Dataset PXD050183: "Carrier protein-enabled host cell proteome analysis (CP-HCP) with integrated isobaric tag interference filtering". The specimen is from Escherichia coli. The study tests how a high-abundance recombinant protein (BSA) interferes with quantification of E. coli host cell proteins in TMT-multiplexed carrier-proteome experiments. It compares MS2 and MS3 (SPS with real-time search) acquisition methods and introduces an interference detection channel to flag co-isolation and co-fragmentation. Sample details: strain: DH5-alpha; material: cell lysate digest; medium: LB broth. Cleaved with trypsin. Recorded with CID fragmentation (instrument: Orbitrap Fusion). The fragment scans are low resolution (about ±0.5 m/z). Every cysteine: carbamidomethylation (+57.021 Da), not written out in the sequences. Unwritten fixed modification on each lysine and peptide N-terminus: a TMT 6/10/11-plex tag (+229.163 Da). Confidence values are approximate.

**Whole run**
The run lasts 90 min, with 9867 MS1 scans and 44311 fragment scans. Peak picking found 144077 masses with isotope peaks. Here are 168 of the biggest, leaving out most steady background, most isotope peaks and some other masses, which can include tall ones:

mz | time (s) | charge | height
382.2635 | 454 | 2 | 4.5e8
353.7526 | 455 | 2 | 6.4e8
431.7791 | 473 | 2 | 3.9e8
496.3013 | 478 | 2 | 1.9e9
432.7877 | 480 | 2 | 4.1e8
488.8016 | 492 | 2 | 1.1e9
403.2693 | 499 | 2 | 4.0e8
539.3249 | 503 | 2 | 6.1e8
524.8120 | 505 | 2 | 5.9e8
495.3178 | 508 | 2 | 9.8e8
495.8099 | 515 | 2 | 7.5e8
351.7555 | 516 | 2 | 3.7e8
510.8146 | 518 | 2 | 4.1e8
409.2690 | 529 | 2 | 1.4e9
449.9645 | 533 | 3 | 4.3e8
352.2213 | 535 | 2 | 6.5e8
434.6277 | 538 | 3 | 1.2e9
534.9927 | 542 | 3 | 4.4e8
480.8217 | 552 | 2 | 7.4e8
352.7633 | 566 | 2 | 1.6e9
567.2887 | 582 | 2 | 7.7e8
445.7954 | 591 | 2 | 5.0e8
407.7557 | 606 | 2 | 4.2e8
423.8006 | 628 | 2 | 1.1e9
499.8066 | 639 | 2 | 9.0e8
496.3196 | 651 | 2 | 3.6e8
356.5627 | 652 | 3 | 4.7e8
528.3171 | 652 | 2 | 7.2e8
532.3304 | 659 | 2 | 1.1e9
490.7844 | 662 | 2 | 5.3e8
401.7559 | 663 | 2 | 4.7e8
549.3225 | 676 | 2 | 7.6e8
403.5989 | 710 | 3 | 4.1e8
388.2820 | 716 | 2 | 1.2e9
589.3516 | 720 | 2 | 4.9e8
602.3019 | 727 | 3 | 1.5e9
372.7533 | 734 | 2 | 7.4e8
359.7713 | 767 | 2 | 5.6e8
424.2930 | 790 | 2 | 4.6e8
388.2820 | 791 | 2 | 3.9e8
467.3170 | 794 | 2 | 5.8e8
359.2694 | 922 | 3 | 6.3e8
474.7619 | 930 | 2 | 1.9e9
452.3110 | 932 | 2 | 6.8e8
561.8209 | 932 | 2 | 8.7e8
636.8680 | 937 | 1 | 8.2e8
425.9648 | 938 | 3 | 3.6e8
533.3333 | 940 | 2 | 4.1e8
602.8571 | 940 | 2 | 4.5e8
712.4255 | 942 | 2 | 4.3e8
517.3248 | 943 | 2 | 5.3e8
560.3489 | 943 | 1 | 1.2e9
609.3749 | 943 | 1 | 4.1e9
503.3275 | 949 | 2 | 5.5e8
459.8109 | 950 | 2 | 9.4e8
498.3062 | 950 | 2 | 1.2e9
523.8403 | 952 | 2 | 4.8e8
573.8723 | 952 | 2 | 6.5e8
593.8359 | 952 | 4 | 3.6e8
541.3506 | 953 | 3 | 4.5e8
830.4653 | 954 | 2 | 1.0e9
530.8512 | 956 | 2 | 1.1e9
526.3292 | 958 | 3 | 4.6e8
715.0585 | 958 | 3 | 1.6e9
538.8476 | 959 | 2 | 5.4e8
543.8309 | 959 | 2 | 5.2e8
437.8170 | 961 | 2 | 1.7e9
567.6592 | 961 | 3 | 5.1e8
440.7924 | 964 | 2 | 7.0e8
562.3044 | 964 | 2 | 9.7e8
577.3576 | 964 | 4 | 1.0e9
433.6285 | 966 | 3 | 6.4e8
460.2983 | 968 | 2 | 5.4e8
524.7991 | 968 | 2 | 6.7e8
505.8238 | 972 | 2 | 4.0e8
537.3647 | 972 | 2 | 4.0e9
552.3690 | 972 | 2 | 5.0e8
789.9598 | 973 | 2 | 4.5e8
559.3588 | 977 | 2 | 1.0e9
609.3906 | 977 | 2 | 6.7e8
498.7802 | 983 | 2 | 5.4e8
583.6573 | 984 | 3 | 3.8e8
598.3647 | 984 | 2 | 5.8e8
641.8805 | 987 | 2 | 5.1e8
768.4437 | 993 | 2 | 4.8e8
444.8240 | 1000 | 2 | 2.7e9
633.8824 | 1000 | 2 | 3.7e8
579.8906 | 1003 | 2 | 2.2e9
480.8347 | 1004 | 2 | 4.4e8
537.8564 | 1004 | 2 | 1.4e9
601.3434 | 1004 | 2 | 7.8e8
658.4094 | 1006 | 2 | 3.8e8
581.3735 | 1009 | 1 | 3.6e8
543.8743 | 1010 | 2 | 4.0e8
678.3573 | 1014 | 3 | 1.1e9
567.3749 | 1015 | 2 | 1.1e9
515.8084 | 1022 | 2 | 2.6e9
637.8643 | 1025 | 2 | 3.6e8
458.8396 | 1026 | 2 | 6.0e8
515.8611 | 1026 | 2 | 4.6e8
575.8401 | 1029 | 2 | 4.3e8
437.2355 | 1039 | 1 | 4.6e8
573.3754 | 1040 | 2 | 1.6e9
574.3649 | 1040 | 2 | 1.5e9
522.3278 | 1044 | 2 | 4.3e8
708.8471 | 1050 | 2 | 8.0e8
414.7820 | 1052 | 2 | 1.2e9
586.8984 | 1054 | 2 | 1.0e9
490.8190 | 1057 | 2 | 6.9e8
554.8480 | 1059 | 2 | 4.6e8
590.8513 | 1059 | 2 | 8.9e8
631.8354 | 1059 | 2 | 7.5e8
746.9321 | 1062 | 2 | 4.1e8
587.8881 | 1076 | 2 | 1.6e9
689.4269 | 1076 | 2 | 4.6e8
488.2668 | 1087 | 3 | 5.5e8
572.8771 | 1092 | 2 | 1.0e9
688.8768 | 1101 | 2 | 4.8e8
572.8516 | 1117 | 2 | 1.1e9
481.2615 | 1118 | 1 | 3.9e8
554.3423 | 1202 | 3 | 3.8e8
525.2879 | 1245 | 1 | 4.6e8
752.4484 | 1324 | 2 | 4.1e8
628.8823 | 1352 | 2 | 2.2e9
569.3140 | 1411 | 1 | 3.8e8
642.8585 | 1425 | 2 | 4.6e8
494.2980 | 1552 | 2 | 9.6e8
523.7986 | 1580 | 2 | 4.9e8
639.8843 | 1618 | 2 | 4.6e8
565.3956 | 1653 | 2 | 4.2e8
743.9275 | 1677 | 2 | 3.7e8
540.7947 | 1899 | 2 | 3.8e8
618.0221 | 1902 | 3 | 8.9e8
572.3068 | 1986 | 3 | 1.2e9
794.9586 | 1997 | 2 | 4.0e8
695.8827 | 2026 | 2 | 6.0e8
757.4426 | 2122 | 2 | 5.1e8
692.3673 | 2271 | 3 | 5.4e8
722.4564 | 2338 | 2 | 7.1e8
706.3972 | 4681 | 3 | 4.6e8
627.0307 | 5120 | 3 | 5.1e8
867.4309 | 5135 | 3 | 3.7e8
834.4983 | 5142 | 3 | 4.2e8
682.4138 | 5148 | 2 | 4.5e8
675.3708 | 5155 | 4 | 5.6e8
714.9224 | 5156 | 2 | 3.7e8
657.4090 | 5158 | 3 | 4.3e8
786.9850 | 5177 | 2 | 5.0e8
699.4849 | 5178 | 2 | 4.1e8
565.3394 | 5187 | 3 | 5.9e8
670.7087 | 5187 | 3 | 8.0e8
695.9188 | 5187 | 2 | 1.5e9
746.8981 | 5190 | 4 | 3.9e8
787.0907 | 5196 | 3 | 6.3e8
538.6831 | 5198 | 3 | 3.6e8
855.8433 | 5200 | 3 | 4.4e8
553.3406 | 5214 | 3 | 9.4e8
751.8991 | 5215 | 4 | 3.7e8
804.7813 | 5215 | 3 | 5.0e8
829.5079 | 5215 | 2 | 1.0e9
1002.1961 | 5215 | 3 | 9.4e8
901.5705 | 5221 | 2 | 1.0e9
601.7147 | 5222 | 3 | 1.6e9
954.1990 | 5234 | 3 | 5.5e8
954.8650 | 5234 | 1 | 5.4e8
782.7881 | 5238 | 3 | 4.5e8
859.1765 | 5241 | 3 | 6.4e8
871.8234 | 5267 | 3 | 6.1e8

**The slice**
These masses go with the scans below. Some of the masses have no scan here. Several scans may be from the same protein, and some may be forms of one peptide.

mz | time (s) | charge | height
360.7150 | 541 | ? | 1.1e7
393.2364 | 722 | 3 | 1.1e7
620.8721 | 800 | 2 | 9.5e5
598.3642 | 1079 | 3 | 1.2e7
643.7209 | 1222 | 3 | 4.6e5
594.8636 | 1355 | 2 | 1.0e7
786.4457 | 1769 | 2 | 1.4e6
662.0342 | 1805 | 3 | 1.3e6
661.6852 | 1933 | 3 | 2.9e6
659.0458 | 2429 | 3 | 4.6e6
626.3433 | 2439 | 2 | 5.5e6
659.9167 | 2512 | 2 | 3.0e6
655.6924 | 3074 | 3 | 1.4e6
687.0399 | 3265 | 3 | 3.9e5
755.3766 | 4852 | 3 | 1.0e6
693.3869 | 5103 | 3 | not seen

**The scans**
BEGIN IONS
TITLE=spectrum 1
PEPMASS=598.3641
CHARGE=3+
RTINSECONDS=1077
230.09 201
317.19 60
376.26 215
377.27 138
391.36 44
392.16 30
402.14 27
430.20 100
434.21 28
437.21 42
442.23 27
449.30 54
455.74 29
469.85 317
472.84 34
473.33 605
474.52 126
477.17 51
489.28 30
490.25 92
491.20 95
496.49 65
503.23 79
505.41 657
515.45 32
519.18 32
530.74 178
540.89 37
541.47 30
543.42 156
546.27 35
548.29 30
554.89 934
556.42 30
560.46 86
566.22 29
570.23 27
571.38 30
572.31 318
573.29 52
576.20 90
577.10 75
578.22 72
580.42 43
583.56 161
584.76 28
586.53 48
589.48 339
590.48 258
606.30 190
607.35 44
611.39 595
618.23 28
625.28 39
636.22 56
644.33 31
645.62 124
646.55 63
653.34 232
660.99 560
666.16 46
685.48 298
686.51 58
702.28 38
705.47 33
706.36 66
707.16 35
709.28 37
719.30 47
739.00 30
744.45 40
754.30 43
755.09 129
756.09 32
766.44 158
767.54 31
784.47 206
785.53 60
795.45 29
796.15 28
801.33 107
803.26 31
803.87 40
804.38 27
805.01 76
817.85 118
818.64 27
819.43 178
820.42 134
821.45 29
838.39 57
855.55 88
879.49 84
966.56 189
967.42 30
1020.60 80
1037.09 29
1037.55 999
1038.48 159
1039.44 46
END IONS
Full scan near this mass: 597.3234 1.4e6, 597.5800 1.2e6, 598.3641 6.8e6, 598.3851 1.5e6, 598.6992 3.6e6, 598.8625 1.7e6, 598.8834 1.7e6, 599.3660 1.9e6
Candidate: SADAAGVHAVIVPK
Posterior probability: 99%
Not ruled out: -
Protein: 23S rRNA (guanosine-2'-O-)-methyltransferase RlmB (rlmB, P63179)
Peak annotations: {"y1": 376.26, "y2": 473.33, "y3": 572.31, "y4": 685.48, "y5": 784.47, "y6": 855.55, "y13 2+": 739.00, "b1": 317.19, "b3": 503.23, "b6": 702.28, "b7": 801.33, "b8 2+": 469.85, "b9 2+": 505.41, "b10 2+": 554.89, "b11 2+": 611.39, "b12 2+": 660.99, "y5-H2O": 766.44, "y2 isotope": 474.52, "y3 isotope": 573.29, "y4 isotope": 686.51, "y5 isotope": 785.53}

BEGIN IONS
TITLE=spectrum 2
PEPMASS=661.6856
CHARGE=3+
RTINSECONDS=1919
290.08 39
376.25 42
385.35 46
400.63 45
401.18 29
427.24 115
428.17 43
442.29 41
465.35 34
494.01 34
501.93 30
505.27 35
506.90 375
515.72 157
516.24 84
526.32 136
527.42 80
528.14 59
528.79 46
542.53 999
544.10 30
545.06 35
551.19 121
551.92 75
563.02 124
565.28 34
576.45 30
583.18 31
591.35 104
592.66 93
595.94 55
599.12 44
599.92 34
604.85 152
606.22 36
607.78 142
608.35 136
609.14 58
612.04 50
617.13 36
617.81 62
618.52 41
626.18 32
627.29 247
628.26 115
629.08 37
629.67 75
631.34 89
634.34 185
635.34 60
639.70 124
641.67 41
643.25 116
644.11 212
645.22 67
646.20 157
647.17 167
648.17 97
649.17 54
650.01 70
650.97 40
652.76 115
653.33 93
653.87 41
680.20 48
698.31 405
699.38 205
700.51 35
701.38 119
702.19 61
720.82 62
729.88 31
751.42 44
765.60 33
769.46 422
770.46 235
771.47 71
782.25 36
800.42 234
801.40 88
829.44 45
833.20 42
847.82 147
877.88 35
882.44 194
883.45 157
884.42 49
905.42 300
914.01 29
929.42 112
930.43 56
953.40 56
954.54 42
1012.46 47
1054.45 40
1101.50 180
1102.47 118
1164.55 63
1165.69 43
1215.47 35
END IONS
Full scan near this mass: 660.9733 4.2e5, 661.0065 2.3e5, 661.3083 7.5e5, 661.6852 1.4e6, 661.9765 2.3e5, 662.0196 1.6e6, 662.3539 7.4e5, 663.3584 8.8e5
Candidate: VGEEGVETALAATVHDR
Posterior probability: 99%
Not ruled out: -
Protein: Histidine biosynthesis bifunctional protein HisIE (hisI, Q9S5G3)
Peak annotations: {"y2": 290.08, "y3": 427.24, "y4": 526.32, "y5": 627.29, "y6": 698.31, "y7": 769.46, "y8": 882.44, "y9": 953.40, "y10": 1054.45, "y11 2+": 592.66, "b5": 701.38, "b6": 800.42, "b7": 929.42, "b8 2+": 515.72, "b9": 1101.50, "b9 2+": 551.19, "b10 2+": 607.78, "b11 2+": 643.25, "b15 2+": 847.82, "b16 2+": 905.42, "b8-H2O": 1012.46, "b8-H2O 2+": 506.90, "b9-H2O 2+": 542.53, "b11-H2O 2+": 634.34, "y3 isotope": 428.17, "y5 isotope": 628.26, "y6 isotope": 699.38, "b5 isotope": 702.19, "y7 isotope": 770.46, "b6 isotope": 801.40, "b7 isotope": 930.43, "y9 isotope": 954.54, "b9 isotope": 1102.47}

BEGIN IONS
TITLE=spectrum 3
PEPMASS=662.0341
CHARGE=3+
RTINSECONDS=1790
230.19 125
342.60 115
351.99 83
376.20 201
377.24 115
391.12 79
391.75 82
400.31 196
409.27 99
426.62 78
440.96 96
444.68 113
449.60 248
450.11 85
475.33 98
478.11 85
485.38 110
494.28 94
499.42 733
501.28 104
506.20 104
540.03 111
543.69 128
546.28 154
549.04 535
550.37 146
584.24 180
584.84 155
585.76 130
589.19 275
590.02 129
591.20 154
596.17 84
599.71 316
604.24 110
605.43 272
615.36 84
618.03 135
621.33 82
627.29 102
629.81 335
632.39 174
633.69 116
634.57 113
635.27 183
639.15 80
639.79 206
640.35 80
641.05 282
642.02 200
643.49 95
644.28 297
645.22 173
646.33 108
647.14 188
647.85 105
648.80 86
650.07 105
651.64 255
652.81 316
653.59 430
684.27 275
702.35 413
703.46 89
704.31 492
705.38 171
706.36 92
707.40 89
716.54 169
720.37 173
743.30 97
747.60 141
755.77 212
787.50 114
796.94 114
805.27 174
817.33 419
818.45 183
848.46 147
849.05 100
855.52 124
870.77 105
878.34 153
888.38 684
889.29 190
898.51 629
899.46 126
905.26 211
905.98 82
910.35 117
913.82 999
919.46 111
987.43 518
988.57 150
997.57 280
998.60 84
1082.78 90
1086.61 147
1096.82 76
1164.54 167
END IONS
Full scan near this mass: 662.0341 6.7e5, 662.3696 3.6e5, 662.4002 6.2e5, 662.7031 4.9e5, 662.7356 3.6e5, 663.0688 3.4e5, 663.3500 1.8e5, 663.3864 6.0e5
Candidate: AVTNSPVVVALDYHNR
Posterior probability: 99%
Not ruled out: -
Protein: Orotidine 5'-phosphate decarboxylase (pyrF, P58640)
Peak annotations: {"y4": 589.19, "y5": 704.31, "y6": 817.33, "y7": 888.38, "y8": 987.43, "y8 2+": 494.28, "y9": 1086.61, "y9 2+": 543.69, "b3": 501.28, "b4": 615.36, "b5": 702.35, "b7": 898.51, "b8": 997.57, "b8 2+": 499.42, "b9": 1096.82, "b9 2+": 549.04, "b11 2+": 641.05, "b14 2+": 848.46, "y4 isotope": 590.02, "b5 isotope": 703.46, "y5 isotope": 705.38, "y6 isotope": 818.45, "y7 isotope": 889.29, "b7 isotope": 899.46, "y8 isotope": 988.57, "b8 isotope": 998.60}

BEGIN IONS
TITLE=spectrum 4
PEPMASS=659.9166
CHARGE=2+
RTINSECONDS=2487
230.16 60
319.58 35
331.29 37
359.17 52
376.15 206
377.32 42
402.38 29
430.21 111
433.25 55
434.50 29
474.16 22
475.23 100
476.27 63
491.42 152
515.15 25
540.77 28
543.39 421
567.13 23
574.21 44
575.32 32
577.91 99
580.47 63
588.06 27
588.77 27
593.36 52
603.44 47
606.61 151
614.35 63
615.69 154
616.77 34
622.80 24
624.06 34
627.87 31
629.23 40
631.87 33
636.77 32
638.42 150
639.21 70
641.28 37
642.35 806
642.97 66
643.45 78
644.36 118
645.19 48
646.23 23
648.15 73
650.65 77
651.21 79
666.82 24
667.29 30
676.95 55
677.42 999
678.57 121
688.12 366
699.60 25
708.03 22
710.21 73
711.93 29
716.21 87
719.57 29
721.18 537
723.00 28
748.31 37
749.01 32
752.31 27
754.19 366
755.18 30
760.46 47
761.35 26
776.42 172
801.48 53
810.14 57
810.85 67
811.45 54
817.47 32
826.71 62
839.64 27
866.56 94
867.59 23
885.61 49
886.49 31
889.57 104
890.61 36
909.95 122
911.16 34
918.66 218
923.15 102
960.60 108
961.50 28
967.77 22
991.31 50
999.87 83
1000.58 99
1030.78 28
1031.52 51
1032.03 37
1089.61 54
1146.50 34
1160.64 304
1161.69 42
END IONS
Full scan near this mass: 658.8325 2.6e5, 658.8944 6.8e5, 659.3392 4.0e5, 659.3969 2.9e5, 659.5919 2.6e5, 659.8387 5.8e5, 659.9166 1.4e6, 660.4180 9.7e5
Candidate: EALVPFGK
Posterior probability: 99%
Not ruled out: -
Protein: Orotidine 5'-phosphate decarboxylase (pyrF, P58640)
Peak annotations: {"y1": 376.15, "y2": 433.25, "y3": 580.47, "y4": 677.42, "y5": 776.42, "y6": 889.57, "y7": 960.60, "b1": 359.17, "b2": 430.21, "b3": 543.39, "b4": 642.35, "a1": 331.29, "y1 isotope": 377.32, "y4 isotope": 678.57, "y6 isotope": 890.61, "y7 isotope": 961.50}

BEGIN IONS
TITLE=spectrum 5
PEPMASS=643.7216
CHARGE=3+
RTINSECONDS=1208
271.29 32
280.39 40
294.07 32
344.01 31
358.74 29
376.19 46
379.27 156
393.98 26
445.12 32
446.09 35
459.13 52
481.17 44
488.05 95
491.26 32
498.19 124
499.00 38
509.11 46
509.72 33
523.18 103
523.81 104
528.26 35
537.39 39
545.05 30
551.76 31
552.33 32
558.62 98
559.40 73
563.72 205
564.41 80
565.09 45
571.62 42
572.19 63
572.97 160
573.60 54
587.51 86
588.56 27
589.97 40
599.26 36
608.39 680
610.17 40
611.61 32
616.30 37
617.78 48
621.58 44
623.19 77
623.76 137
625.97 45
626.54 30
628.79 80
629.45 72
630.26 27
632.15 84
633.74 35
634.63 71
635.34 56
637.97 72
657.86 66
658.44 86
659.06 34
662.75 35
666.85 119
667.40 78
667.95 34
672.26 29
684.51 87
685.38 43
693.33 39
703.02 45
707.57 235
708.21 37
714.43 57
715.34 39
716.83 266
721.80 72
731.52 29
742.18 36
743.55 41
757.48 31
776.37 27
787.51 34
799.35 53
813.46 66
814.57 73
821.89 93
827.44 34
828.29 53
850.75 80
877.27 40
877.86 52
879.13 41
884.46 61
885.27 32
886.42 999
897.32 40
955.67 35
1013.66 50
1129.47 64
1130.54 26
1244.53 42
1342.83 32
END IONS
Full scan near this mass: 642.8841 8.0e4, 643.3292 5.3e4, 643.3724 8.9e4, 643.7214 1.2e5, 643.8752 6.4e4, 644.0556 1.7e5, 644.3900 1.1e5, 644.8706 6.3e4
Candidate: KVACGAAESVPLIR
Posterior probability: 99%
Not ruled out: -
Protein: 23S rRNA (guanosine-2'-O-)-methyltransferase RlmB (rlmB, P63179)
Peak annotations: {"y6": 684.51, "y7": 813.46, "y8": 884.46, "y9": 955.67, "y13": 1342.83, "b1": 587.51, "b3": 757.48, "b3 2+": 379.27, "b5 2+": 488.05, "b6 2+": 523.81, "b8 2+": 623.76, "b9 2+": 666.85, "b10 2+": 716.83, "b12 2+": 821.89, "b10-H2O 2+": 707.57, "b1 isotope": 588.56, "y6 isotope": 685.38, "y8 isotope": 885.27}

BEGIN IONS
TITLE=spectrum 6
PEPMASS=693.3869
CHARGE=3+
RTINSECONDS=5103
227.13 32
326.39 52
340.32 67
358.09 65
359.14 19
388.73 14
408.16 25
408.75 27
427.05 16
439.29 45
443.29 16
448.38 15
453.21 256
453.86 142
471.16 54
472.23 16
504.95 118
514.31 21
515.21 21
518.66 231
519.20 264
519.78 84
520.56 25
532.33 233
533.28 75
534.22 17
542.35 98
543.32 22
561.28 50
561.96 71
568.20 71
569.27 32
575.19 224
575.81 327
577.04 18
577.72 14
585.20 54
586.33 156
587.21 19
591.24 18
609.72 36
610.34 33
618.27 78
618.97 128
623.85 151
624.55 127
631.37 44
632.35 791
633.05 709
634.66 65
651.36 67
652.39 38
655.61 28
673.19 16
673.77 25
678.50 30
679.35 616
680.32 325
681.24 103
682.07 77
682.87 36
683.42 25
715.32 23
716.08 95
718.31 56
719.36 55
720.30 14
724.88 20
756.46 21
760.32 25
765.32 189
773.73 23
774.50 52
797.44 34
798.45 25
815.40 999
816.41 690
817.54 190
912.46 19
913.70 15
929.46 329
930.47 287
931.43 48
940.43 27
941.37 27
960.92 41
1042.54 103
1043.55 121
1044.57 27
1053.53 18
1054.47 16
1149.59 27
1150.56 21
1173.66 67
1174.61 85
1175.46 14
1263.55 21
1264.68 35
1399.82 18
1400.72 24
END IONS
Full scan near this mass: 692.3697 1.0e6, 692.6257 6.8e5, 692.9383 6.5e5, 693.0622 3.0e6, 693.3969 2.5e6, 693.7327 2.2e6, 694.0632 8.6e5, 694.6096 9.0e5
Candidate: LQAHPEMLNPSVPLFR
Posterior probability: 99%
Not ruled out: -
Protein: Glyoxylate/hydroxypyruvate reductase A (ghrA, P75913)
Peak annotations: {"y4": 532.33, "y5": 631.37, "y6": 718.31, "y7": 815.40, "y7 2+": 408.16, "y8": 929.46, "y9": 1042.54, "y10": 1173.66, "b2": 471.16, "b3": 542.35, "b4": 679.35, "b7 2+": 519.20, "b8": 1149.59, "b8 2+": 575.81, "b9": 1263.55, "b9 2+": 632.35, "y4-NH3": 515.21, "y7-H2O": 797.44, "b2-H2O or b6 2+": 453.21, "b12-NH3 2+ or b12-H2O 2+": 765.32, "b2 isotope": 472.23, "y4 isotope": 533.28, "b3 isotope": 543.32, "b4 isotope": 680.32, "b8 isotope": 1150.56}

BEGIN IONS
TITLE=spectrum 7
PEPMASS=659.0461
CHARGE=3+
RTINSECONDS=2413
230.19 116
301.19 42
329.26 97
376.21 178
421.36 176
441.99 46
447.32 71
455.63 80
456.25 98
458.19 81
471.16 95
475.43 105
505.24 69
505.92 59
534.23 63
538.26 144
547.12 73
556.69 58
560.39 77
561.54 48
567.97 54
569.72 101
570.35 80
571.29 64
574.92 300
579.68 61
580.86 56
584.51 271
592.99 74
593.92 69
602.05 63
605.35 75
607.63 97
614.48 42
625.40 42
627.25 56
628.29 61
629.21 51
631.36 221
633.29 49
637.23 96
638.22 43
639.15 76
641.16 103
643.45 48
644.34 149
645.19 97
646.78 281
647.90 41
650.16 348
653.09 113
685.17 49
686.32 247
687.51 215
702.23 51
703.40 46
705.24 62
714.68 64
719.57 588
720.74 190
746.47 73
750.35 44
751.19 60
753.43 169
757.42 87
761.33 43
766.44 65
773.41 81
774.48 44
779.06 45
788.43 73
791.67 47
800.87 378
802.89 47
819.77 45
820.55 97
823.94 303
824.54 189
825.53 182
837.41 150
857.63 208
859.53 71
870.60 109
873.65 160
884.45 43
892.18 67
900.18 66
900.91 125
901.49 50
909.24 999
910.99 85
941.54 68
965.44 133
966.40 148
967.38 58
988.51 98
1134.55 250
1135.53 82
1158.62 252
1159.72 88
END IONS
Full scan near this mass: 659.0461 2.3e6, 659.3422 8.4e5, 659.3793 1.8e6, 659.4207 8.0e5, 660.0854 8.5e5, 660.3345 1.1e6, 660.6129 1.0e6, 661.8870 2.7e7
Candidate: VAAITRPAEAVEYISR
Posterior probability: 99%
Not ruled out: -
Protein: Glyoxylate/hydroxypyruvate reductase A (ghrA, P75913)
Peak annotations: {"y4": 538.26, "y6": 766.44, "y7": 837.41, "y8": 966.40, "y10": 1134.55, "y14 2+": 788.43, "y15 2+": 823.94, "b1": 329.26, "b3": 471.16, "b4": 584.51, "b6 2+": 421.36, "b9 2+": 569.72, "b10 2+": 605.35, "b12 2+": 719.57, "b13 2+": 800.87, "b14 2+": 857.63, "b15 2+": 900.91, "a1": 301.19, "prec-H2O 3+": 653.09, "y8 isotope": 967.38, "y10 isotope": 1135.53}

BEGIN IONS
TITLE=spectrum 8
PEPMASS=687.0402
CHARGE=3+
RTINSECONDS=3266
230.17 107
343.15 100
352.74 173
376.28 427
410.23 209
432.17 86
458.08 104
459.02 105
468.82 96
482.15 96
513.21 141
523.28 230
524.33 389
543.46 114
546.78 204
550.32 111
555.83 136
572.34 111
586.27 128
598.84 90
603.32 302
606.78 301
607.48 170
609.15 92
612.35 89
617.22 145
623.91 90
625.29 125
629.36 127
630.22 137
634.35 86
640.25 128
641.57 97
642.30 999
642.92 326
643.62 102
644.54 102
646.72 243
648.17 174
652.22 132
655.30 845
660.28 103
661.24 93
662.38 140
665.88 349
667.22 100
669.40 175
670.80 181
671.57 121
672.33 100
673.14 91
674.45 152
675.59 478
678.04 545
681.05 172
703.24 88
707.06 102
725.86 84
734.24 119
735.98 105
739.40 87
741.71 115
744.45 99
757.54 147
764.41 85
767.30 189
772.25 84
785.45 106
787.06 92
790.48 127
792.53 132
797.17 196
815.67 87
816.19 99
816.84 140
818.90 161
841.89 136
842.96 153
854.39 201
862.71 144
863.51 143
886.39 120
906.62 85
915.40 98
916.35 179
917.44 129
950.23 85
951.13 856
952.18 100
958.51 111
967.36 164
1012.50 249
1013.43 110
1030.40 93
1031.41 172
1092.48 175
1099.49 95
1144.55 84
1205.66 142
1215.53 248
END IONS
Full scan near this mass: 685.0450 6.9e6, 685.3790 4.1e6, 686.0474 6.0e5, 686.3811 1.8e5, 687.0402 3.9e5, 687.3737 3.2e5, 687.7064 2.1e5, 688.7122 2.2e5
Candidate: unidentified

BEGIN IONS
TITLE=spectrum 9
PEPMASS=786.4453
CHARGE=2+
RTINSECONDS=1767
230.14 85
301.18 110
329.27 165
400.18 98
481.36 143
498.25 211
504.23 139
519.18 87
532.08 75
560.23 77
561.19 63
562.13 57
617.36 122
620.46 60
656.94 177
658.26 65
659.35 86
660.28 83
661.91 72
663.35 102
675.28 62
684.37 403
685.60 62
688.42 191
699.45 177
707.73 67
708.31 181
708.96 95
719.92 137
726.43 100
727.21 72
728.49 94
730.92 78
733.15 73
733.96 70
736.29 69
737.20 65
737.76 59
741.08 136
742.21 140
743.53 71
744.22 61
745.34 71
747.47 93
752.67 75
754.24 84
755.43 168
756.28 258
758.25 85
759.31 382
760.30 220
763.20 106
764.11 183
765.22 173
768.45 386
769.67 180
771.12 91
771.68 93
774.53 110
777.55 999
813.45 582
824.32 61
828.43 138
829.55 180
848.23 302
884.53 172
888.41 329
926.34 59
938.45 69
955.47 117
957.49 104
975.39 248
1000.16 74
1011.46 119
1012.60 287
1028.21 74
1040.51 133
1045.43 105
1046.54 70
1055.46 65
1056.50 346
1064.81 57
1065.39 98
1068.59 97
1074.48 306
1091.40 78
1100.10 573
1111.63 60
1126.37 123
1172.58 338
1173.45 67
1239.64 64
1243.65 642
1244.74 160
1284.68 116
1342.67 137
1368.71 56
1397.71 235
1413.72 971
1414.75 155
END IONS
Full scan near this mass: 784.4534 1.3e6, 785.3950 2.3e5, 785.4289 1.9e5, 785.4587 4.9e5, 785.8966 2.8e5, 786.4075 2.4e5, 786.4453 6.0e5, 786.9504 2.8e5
Against scan 5, the neutral mass is about 357.27 Da lighter. Shared peaks include scan 5's y6, y7, y8 and y9. Shifted by that mass: that scan's b3 to 400.18 (b2 here).
Candidate: VACGAAESVPLIR
Posterior probability: 99%
Not ruled out: -
Protein: 23S rRNA (guanosine-2'-O-)-methyltransferase RlmB (rlmB, P63179)
Peak annotations: {"y4": 498.25, "y6": 684.37, "y7": 813.45, "y8": 884.53, "y9": 955.47, "y10": 1012.60, "y11": 1172.58, "y12": 1243.65, "b1": 329.27, "b2": 400.18, "b3": 560.23, "b4": 617.36, "b5": 688.42, "b6": 759.31, "b7": 888.41, "b8": 975.39, "b9": 1074.48, "b11": 1284.68, "b12": 1397.71, "y9-NH3": 938.45, "b8-H2O": 957.49, "b9-H2O": 1056.50, "a1": 301.18, "prec-H2O 2+": 777.55, "b6 isotope": 760.30, "y11 isotope": 1173.45, "y12 isotope": 1244.74}

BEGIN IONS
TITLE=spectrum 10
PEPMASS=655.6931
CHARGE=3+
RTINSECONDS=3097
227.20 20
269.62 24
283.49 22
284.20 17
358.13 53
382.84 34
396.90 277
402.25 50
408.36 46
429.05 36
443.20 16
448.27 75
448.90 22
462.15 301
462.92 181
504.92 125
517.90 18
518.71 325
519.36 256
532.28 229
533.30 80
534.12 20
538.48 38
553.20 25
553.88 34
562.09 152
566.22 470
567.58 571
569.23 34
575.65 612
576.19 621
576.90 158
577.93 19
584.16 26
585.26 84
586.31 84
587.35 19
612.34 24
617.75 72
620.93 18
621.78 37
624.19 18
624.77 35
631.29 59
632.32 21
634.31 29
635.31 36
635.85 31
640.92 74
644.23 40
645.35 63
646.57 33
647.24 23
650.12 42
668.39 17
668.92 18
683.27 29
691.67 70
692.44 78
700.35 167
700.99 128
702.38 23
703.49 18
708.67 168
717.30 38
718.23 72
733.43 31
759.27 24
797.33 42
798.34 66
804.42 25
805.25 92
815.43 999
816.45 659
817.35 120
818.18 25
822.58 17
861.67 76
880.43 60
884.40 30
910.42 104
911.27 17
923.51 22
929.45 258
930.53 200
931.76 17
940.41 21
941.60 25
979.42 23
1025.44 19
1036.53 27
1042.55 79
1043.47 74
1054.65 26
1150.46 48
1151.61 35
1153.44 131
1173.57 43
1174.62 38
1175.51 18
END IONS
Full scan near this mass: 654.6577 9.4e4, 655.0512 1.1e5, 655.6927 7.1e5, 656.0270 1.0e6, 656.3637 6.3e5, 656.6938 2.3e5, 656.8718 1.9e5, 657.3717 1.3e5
Compared with scan 6, this peptide measures about 113.08 Da lighter. Recurring here: that scan's y4, y5, y6, y7, y7 2+, y8, y9 and y10. Shifted by that mass, divided by the ion's charge: scan 6's b2 to 358.13 (b1 here), b4 to 566.22 (b3 here), b8 to 1036.53 (b7 here), b9 to 1150.46 (b8 here), b9 2+ to 576.19 (b8 2+ here).
Candidate: QAHPEMLNPSVPLFR
Posterior probability: 99%
Not ruled out: -
Protein: Glyoxylate/hydroxypyruvate reductase A (ghrA, P75913)
Peak annotations: {"y4": 532.28, "y5": 631.29, "y6": 718.23, "y7": 815.43, "y7 2+": 408.36, "y8": 929.45, "y9": 1042.55, "y10": 1173.57, "y14 2+": 804.42, "b1": 358.13, "b3": 566.22, "b5 2+": 396.90, "b6": 923.51, "b6 2+": 462.15, "b7": 1036.53, "b7 2+": 518.71, "b8": 1150.46, "b8 2+": 576.19, "b11 2+": 717.30, "b4-H2O": 645.35, "y12 2+ or y6-H2O": 700.35, "b11-H2O 2+ or b11-NH3 2+": 708.67, "y4 isotope": 533.30, "y5 isotope": 632.32, "y7 isotope": 816.45, "b8 isotope": 1151.61, "y10 isotope": 1174.62}

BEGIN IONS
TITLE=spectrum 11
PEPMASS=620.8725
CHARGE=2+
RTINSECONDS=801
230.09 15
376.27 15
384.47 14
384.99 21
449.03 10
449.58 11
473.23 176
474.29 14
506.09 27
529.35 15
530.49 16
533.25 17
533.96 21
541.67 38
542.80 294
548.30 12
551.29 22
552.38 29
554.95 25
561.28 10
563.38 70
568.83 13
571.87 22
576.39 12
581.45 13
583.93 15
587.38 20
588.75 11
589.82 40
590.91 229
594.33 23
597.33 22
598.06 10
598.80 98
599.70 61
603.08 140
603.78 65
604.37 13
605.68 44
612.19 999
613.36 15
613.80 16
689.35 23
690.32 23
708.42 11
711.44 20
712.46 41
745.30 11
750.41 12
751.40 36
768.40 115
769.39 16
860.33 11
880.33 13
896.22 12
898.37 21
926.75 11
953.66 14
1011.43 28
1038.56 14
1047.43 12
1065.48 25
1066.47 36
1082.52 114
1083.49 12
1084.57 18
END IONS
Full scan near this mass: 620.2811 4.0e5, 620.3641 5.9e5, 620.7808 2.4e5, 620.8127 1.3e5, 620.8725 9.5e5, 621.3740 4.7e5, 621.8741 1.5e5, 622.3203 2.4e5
Candidate: AGDRPINLR
Posterior probability: 80%
Not ruled out: none of these (20%)
Protein: Right origin-binding protein (rob, P0ACI1), if the peptide is right
Peak annotations: {"y6": 768.40, "b3": 473.23, "b8": 1066.47, "y5-H2O": 594.33, "y6-NH3": 751.40, "b3 isotope": 474.29, "y6 isotope": 769.39}

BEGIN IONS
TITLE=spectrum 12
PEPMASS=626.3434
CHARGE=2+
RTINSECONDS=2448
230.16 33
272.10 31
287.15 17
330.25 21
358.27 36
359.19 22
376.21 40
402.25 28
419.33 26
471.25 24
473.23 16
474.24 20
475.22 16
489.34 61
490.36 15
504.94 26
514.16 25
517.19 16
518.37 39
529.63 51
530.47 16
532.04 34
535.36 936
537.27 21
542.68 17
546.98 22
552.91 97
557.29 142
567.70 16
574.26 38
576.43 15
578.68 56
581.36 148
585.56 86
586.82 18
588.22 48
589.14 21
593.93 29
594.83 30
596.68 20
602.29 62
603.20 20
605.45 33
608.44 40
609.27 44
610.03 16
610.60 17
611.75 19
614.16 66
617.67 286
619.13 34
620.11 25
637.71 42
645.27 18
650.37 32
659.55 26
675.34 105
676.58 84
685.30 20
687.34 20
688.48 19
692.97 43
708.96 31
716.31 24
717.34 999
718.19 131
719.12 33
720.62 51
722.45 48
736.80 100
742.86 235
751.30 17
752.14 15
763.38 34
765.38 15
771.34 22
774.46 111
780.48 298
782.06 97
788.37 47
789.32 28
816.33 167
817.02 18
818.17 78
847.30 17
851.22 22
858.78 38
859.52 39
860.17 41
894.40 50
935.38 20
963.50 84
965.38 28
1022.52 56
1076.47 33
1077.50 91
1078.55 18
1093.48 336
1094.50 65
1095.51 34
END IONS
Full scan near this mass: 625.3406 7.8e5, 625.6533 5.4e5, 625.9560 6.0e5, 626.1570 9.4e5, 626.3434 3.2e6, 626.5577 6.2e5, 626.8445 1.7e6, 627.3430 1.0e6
Candidate: GAMLDVFNR
Posterior probability: 99%
Not ruled out: -
Protein: Glyoxylate/hydroxypyruvate reductase A (ghrA, P75913)
Peak annotations: {"y4": 535.36, "y5": 650.37, "y6": 763.38, "y7": 894.40, "y8": 965.38, "b2": 358.27, "b3": 489.34, "b4": 602.29, "b5": 717.34, "b6": 816.33, "b7": 963.50, "b8": 1077.50, "y2-NH3": 272.10, "b3-H2O": 471.25, "a2": 330.25, "a6": 788.37, "b3 isotope": 490.36, "b4 isotope": 603.20, "b5 isotope": 718.19, "b8 isotope": 1078.55}

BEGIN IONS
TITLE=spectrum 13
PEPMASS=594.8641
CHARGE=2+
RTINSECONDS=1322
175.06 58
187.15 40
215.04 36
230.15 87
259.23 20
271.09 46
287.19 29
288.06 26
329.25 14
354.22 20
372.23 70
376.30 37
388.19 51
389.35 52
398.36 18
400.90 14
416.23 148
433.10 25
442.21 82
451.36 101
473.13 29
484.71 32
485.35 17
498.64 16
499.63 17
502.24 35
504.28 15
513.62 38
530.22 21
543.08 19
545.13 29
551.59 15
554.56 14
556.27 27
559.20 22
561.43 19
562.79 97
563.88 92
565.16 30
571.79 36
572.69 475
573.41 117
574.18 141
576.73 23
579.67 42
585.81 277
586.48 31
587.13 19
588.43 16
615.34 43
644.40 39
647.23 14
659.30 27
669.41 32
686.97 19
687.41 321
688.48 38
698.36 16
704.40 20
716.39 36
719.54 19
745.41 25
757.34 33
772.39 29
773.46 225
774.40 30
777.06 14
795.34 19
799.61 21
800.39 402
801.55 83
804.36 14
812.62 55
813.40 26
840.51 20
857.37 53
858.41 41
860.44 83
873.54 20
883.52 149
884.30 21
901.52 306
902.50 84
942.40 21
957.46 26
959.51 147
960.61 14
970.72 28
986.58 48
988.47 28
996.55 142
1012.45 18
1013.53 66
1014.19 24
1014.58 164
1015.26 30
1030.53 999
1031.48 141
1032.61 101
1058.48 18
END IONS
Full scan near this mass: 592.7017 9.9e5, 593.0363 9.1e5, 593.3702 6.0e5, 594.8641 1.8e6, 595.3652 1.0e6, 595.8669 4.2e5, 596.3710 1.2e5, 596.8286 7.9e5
Candidate: GTAIDLTLR
Posterior probability: 90%
Not ruled out: -
Protein: D-alanyl-D-alanine dipeptidase (ddpX, P77790)
Peak annotations: {"y1": 175.06, "y3": 389.35, "y4": 502.24, "y8": 902.50, "b1": 287.19, "b2": 388.19, "b5": 687.41, "b6": 800.39, "b7": 901.52, "b8": 1014.58, "y3-NH3": 372.23, "b3-NH3": 442.21, "b5-H2O": 669.41, "b7-H2O": 883.52, "b8-H2O": 996.55, "a8": 986.58, "prec-H2O 2+": 585.81, "b5 isotope": 688.48}

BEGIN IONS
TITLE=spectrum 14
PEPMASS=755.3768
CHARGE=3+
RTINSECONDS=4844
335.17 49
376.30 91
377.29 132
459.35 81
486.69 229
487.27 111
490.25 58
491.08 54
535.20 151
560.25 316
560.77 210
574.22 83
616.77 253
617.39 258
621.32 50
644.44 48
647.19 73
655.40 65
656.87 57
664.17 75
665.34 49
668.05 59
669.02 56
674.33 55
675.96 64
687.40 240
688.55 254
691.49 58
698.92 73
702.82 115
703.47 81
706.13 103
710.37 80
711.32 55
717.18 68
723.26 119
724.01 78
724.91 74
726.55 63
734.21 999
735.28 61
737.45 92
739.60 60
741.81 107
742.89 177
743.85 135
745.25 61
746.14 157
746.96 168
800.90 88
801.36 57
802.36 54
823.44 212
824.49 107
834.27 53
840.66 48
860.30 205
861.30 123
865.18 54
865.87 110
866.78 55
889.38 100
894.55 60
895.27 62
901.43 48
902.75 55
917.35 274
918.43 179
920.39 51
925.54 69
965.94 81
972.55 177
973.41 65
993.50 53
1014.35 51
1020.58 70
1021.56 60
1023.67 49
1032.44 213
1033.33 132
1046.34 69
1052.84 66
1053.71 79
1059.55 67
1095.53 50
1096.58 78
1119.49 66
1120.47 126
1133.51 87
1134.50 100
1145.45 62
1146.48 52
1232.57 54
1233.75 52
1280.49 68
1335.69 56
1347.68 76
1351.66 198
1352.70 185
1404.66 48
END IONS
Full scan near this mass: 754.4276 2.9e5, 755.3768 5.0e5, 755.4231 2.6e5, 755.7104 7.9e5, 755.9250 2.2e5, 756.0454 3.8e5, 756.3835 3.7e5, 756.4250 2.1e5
Candidate: LTAEEQAFLDGPVEEACR
Posterior probability: 99%
Not ruled out: -
Protein: Acyl-coenzyme A dehydrogenase (fadE, Q47146)
Peak annotations: {"y2": 335.17, "y4": 535.20, "y5": 664.17, "y7": 860.30, "y8": 917.35, "y8 2+": 459.35, "y9": 1032.44, "y10": 1145.45, "b4": 644.44, "b6": 901.43, "b7": 972.55, "b8": 1119.49, "b8 2+": 560.25, "b9": 1232.57, "b9 2+": 616.77, "b10": 1347.68, "b11": 1404.66, "b11 2+": 702.82, "b13 2+": 800.90, "b14 2+": 865.87, "b16 2+": 965.94, "y13-H2O 2+": 737.45, "a3": 487.27, "y7 isotope": 861.30, "y8 isotope": 918.43, "b7 isotope": 973.41, "y9 isotope": 1033.33, "y10 isotope": 1146.48, "b9 isotope": 1233.75}

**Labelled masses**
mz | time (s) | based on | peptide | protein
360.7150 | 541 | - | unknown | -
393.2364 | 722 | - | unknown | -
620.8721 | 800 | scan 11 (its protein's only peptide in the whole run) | AGDRPINLR (uncertain) | rob, if the peptide is right (rests on one peptide)
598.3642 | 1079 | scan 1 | SADAAGVHAVIVPK | rlmB
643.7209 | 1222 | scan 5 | KVACGAAESVPLIR | rlmB
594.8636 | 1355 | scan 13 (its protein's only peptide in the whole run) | GTAIDLTLR | ddpX (rests on one peptide)
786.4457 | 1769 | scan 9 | VACGAAESVPLIR | rlmB
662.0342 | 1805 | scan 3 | AVTNSPVVVALDYHNR | pyrF
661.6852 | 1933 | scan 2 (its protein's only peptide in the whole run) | VGEEGVETALAATVHDR | hisI (rests on one peptide)
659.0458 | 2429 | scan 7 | VAAITRPAEAVEYISR | ghrA
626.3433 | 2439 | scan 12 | GAMLDVFNR | ghrA
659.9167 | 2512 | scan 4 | EALVPFGK | pyrF
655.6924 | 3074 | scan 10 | QAHPEMLNPSVPLFR | ghrA
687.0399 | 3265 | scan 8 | unknown | -
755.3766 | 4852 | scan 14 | LTAEEQAFLDGPVEEACR | fadE
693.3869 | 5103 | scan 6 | LQAHPEMLNPSVPLFR | ghrA

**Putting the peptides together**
- Scans 1, 5 and 9: 3 peptides of 23S rRNA (guanosine-2'-O-)-methyltransferase RlmB (rlmB, P63179). These scans cover residues 115-128 and 140-153 of its 243 residues.
- Scans 3 and 4: 2 peptides of Orotidine 5'-phosphate decarboxylase (pyrF, P58640). These scans cover residues 11-26 and 112-119 of its 245 residues.
- Scans 6, 7, 10 and 12: 4 peptides of Glyoxylate/hydroxypyruvate reductase A (ghrA, P75913). These scans cover residues 74-89, 247-255 and 276-291 of its 312 residues.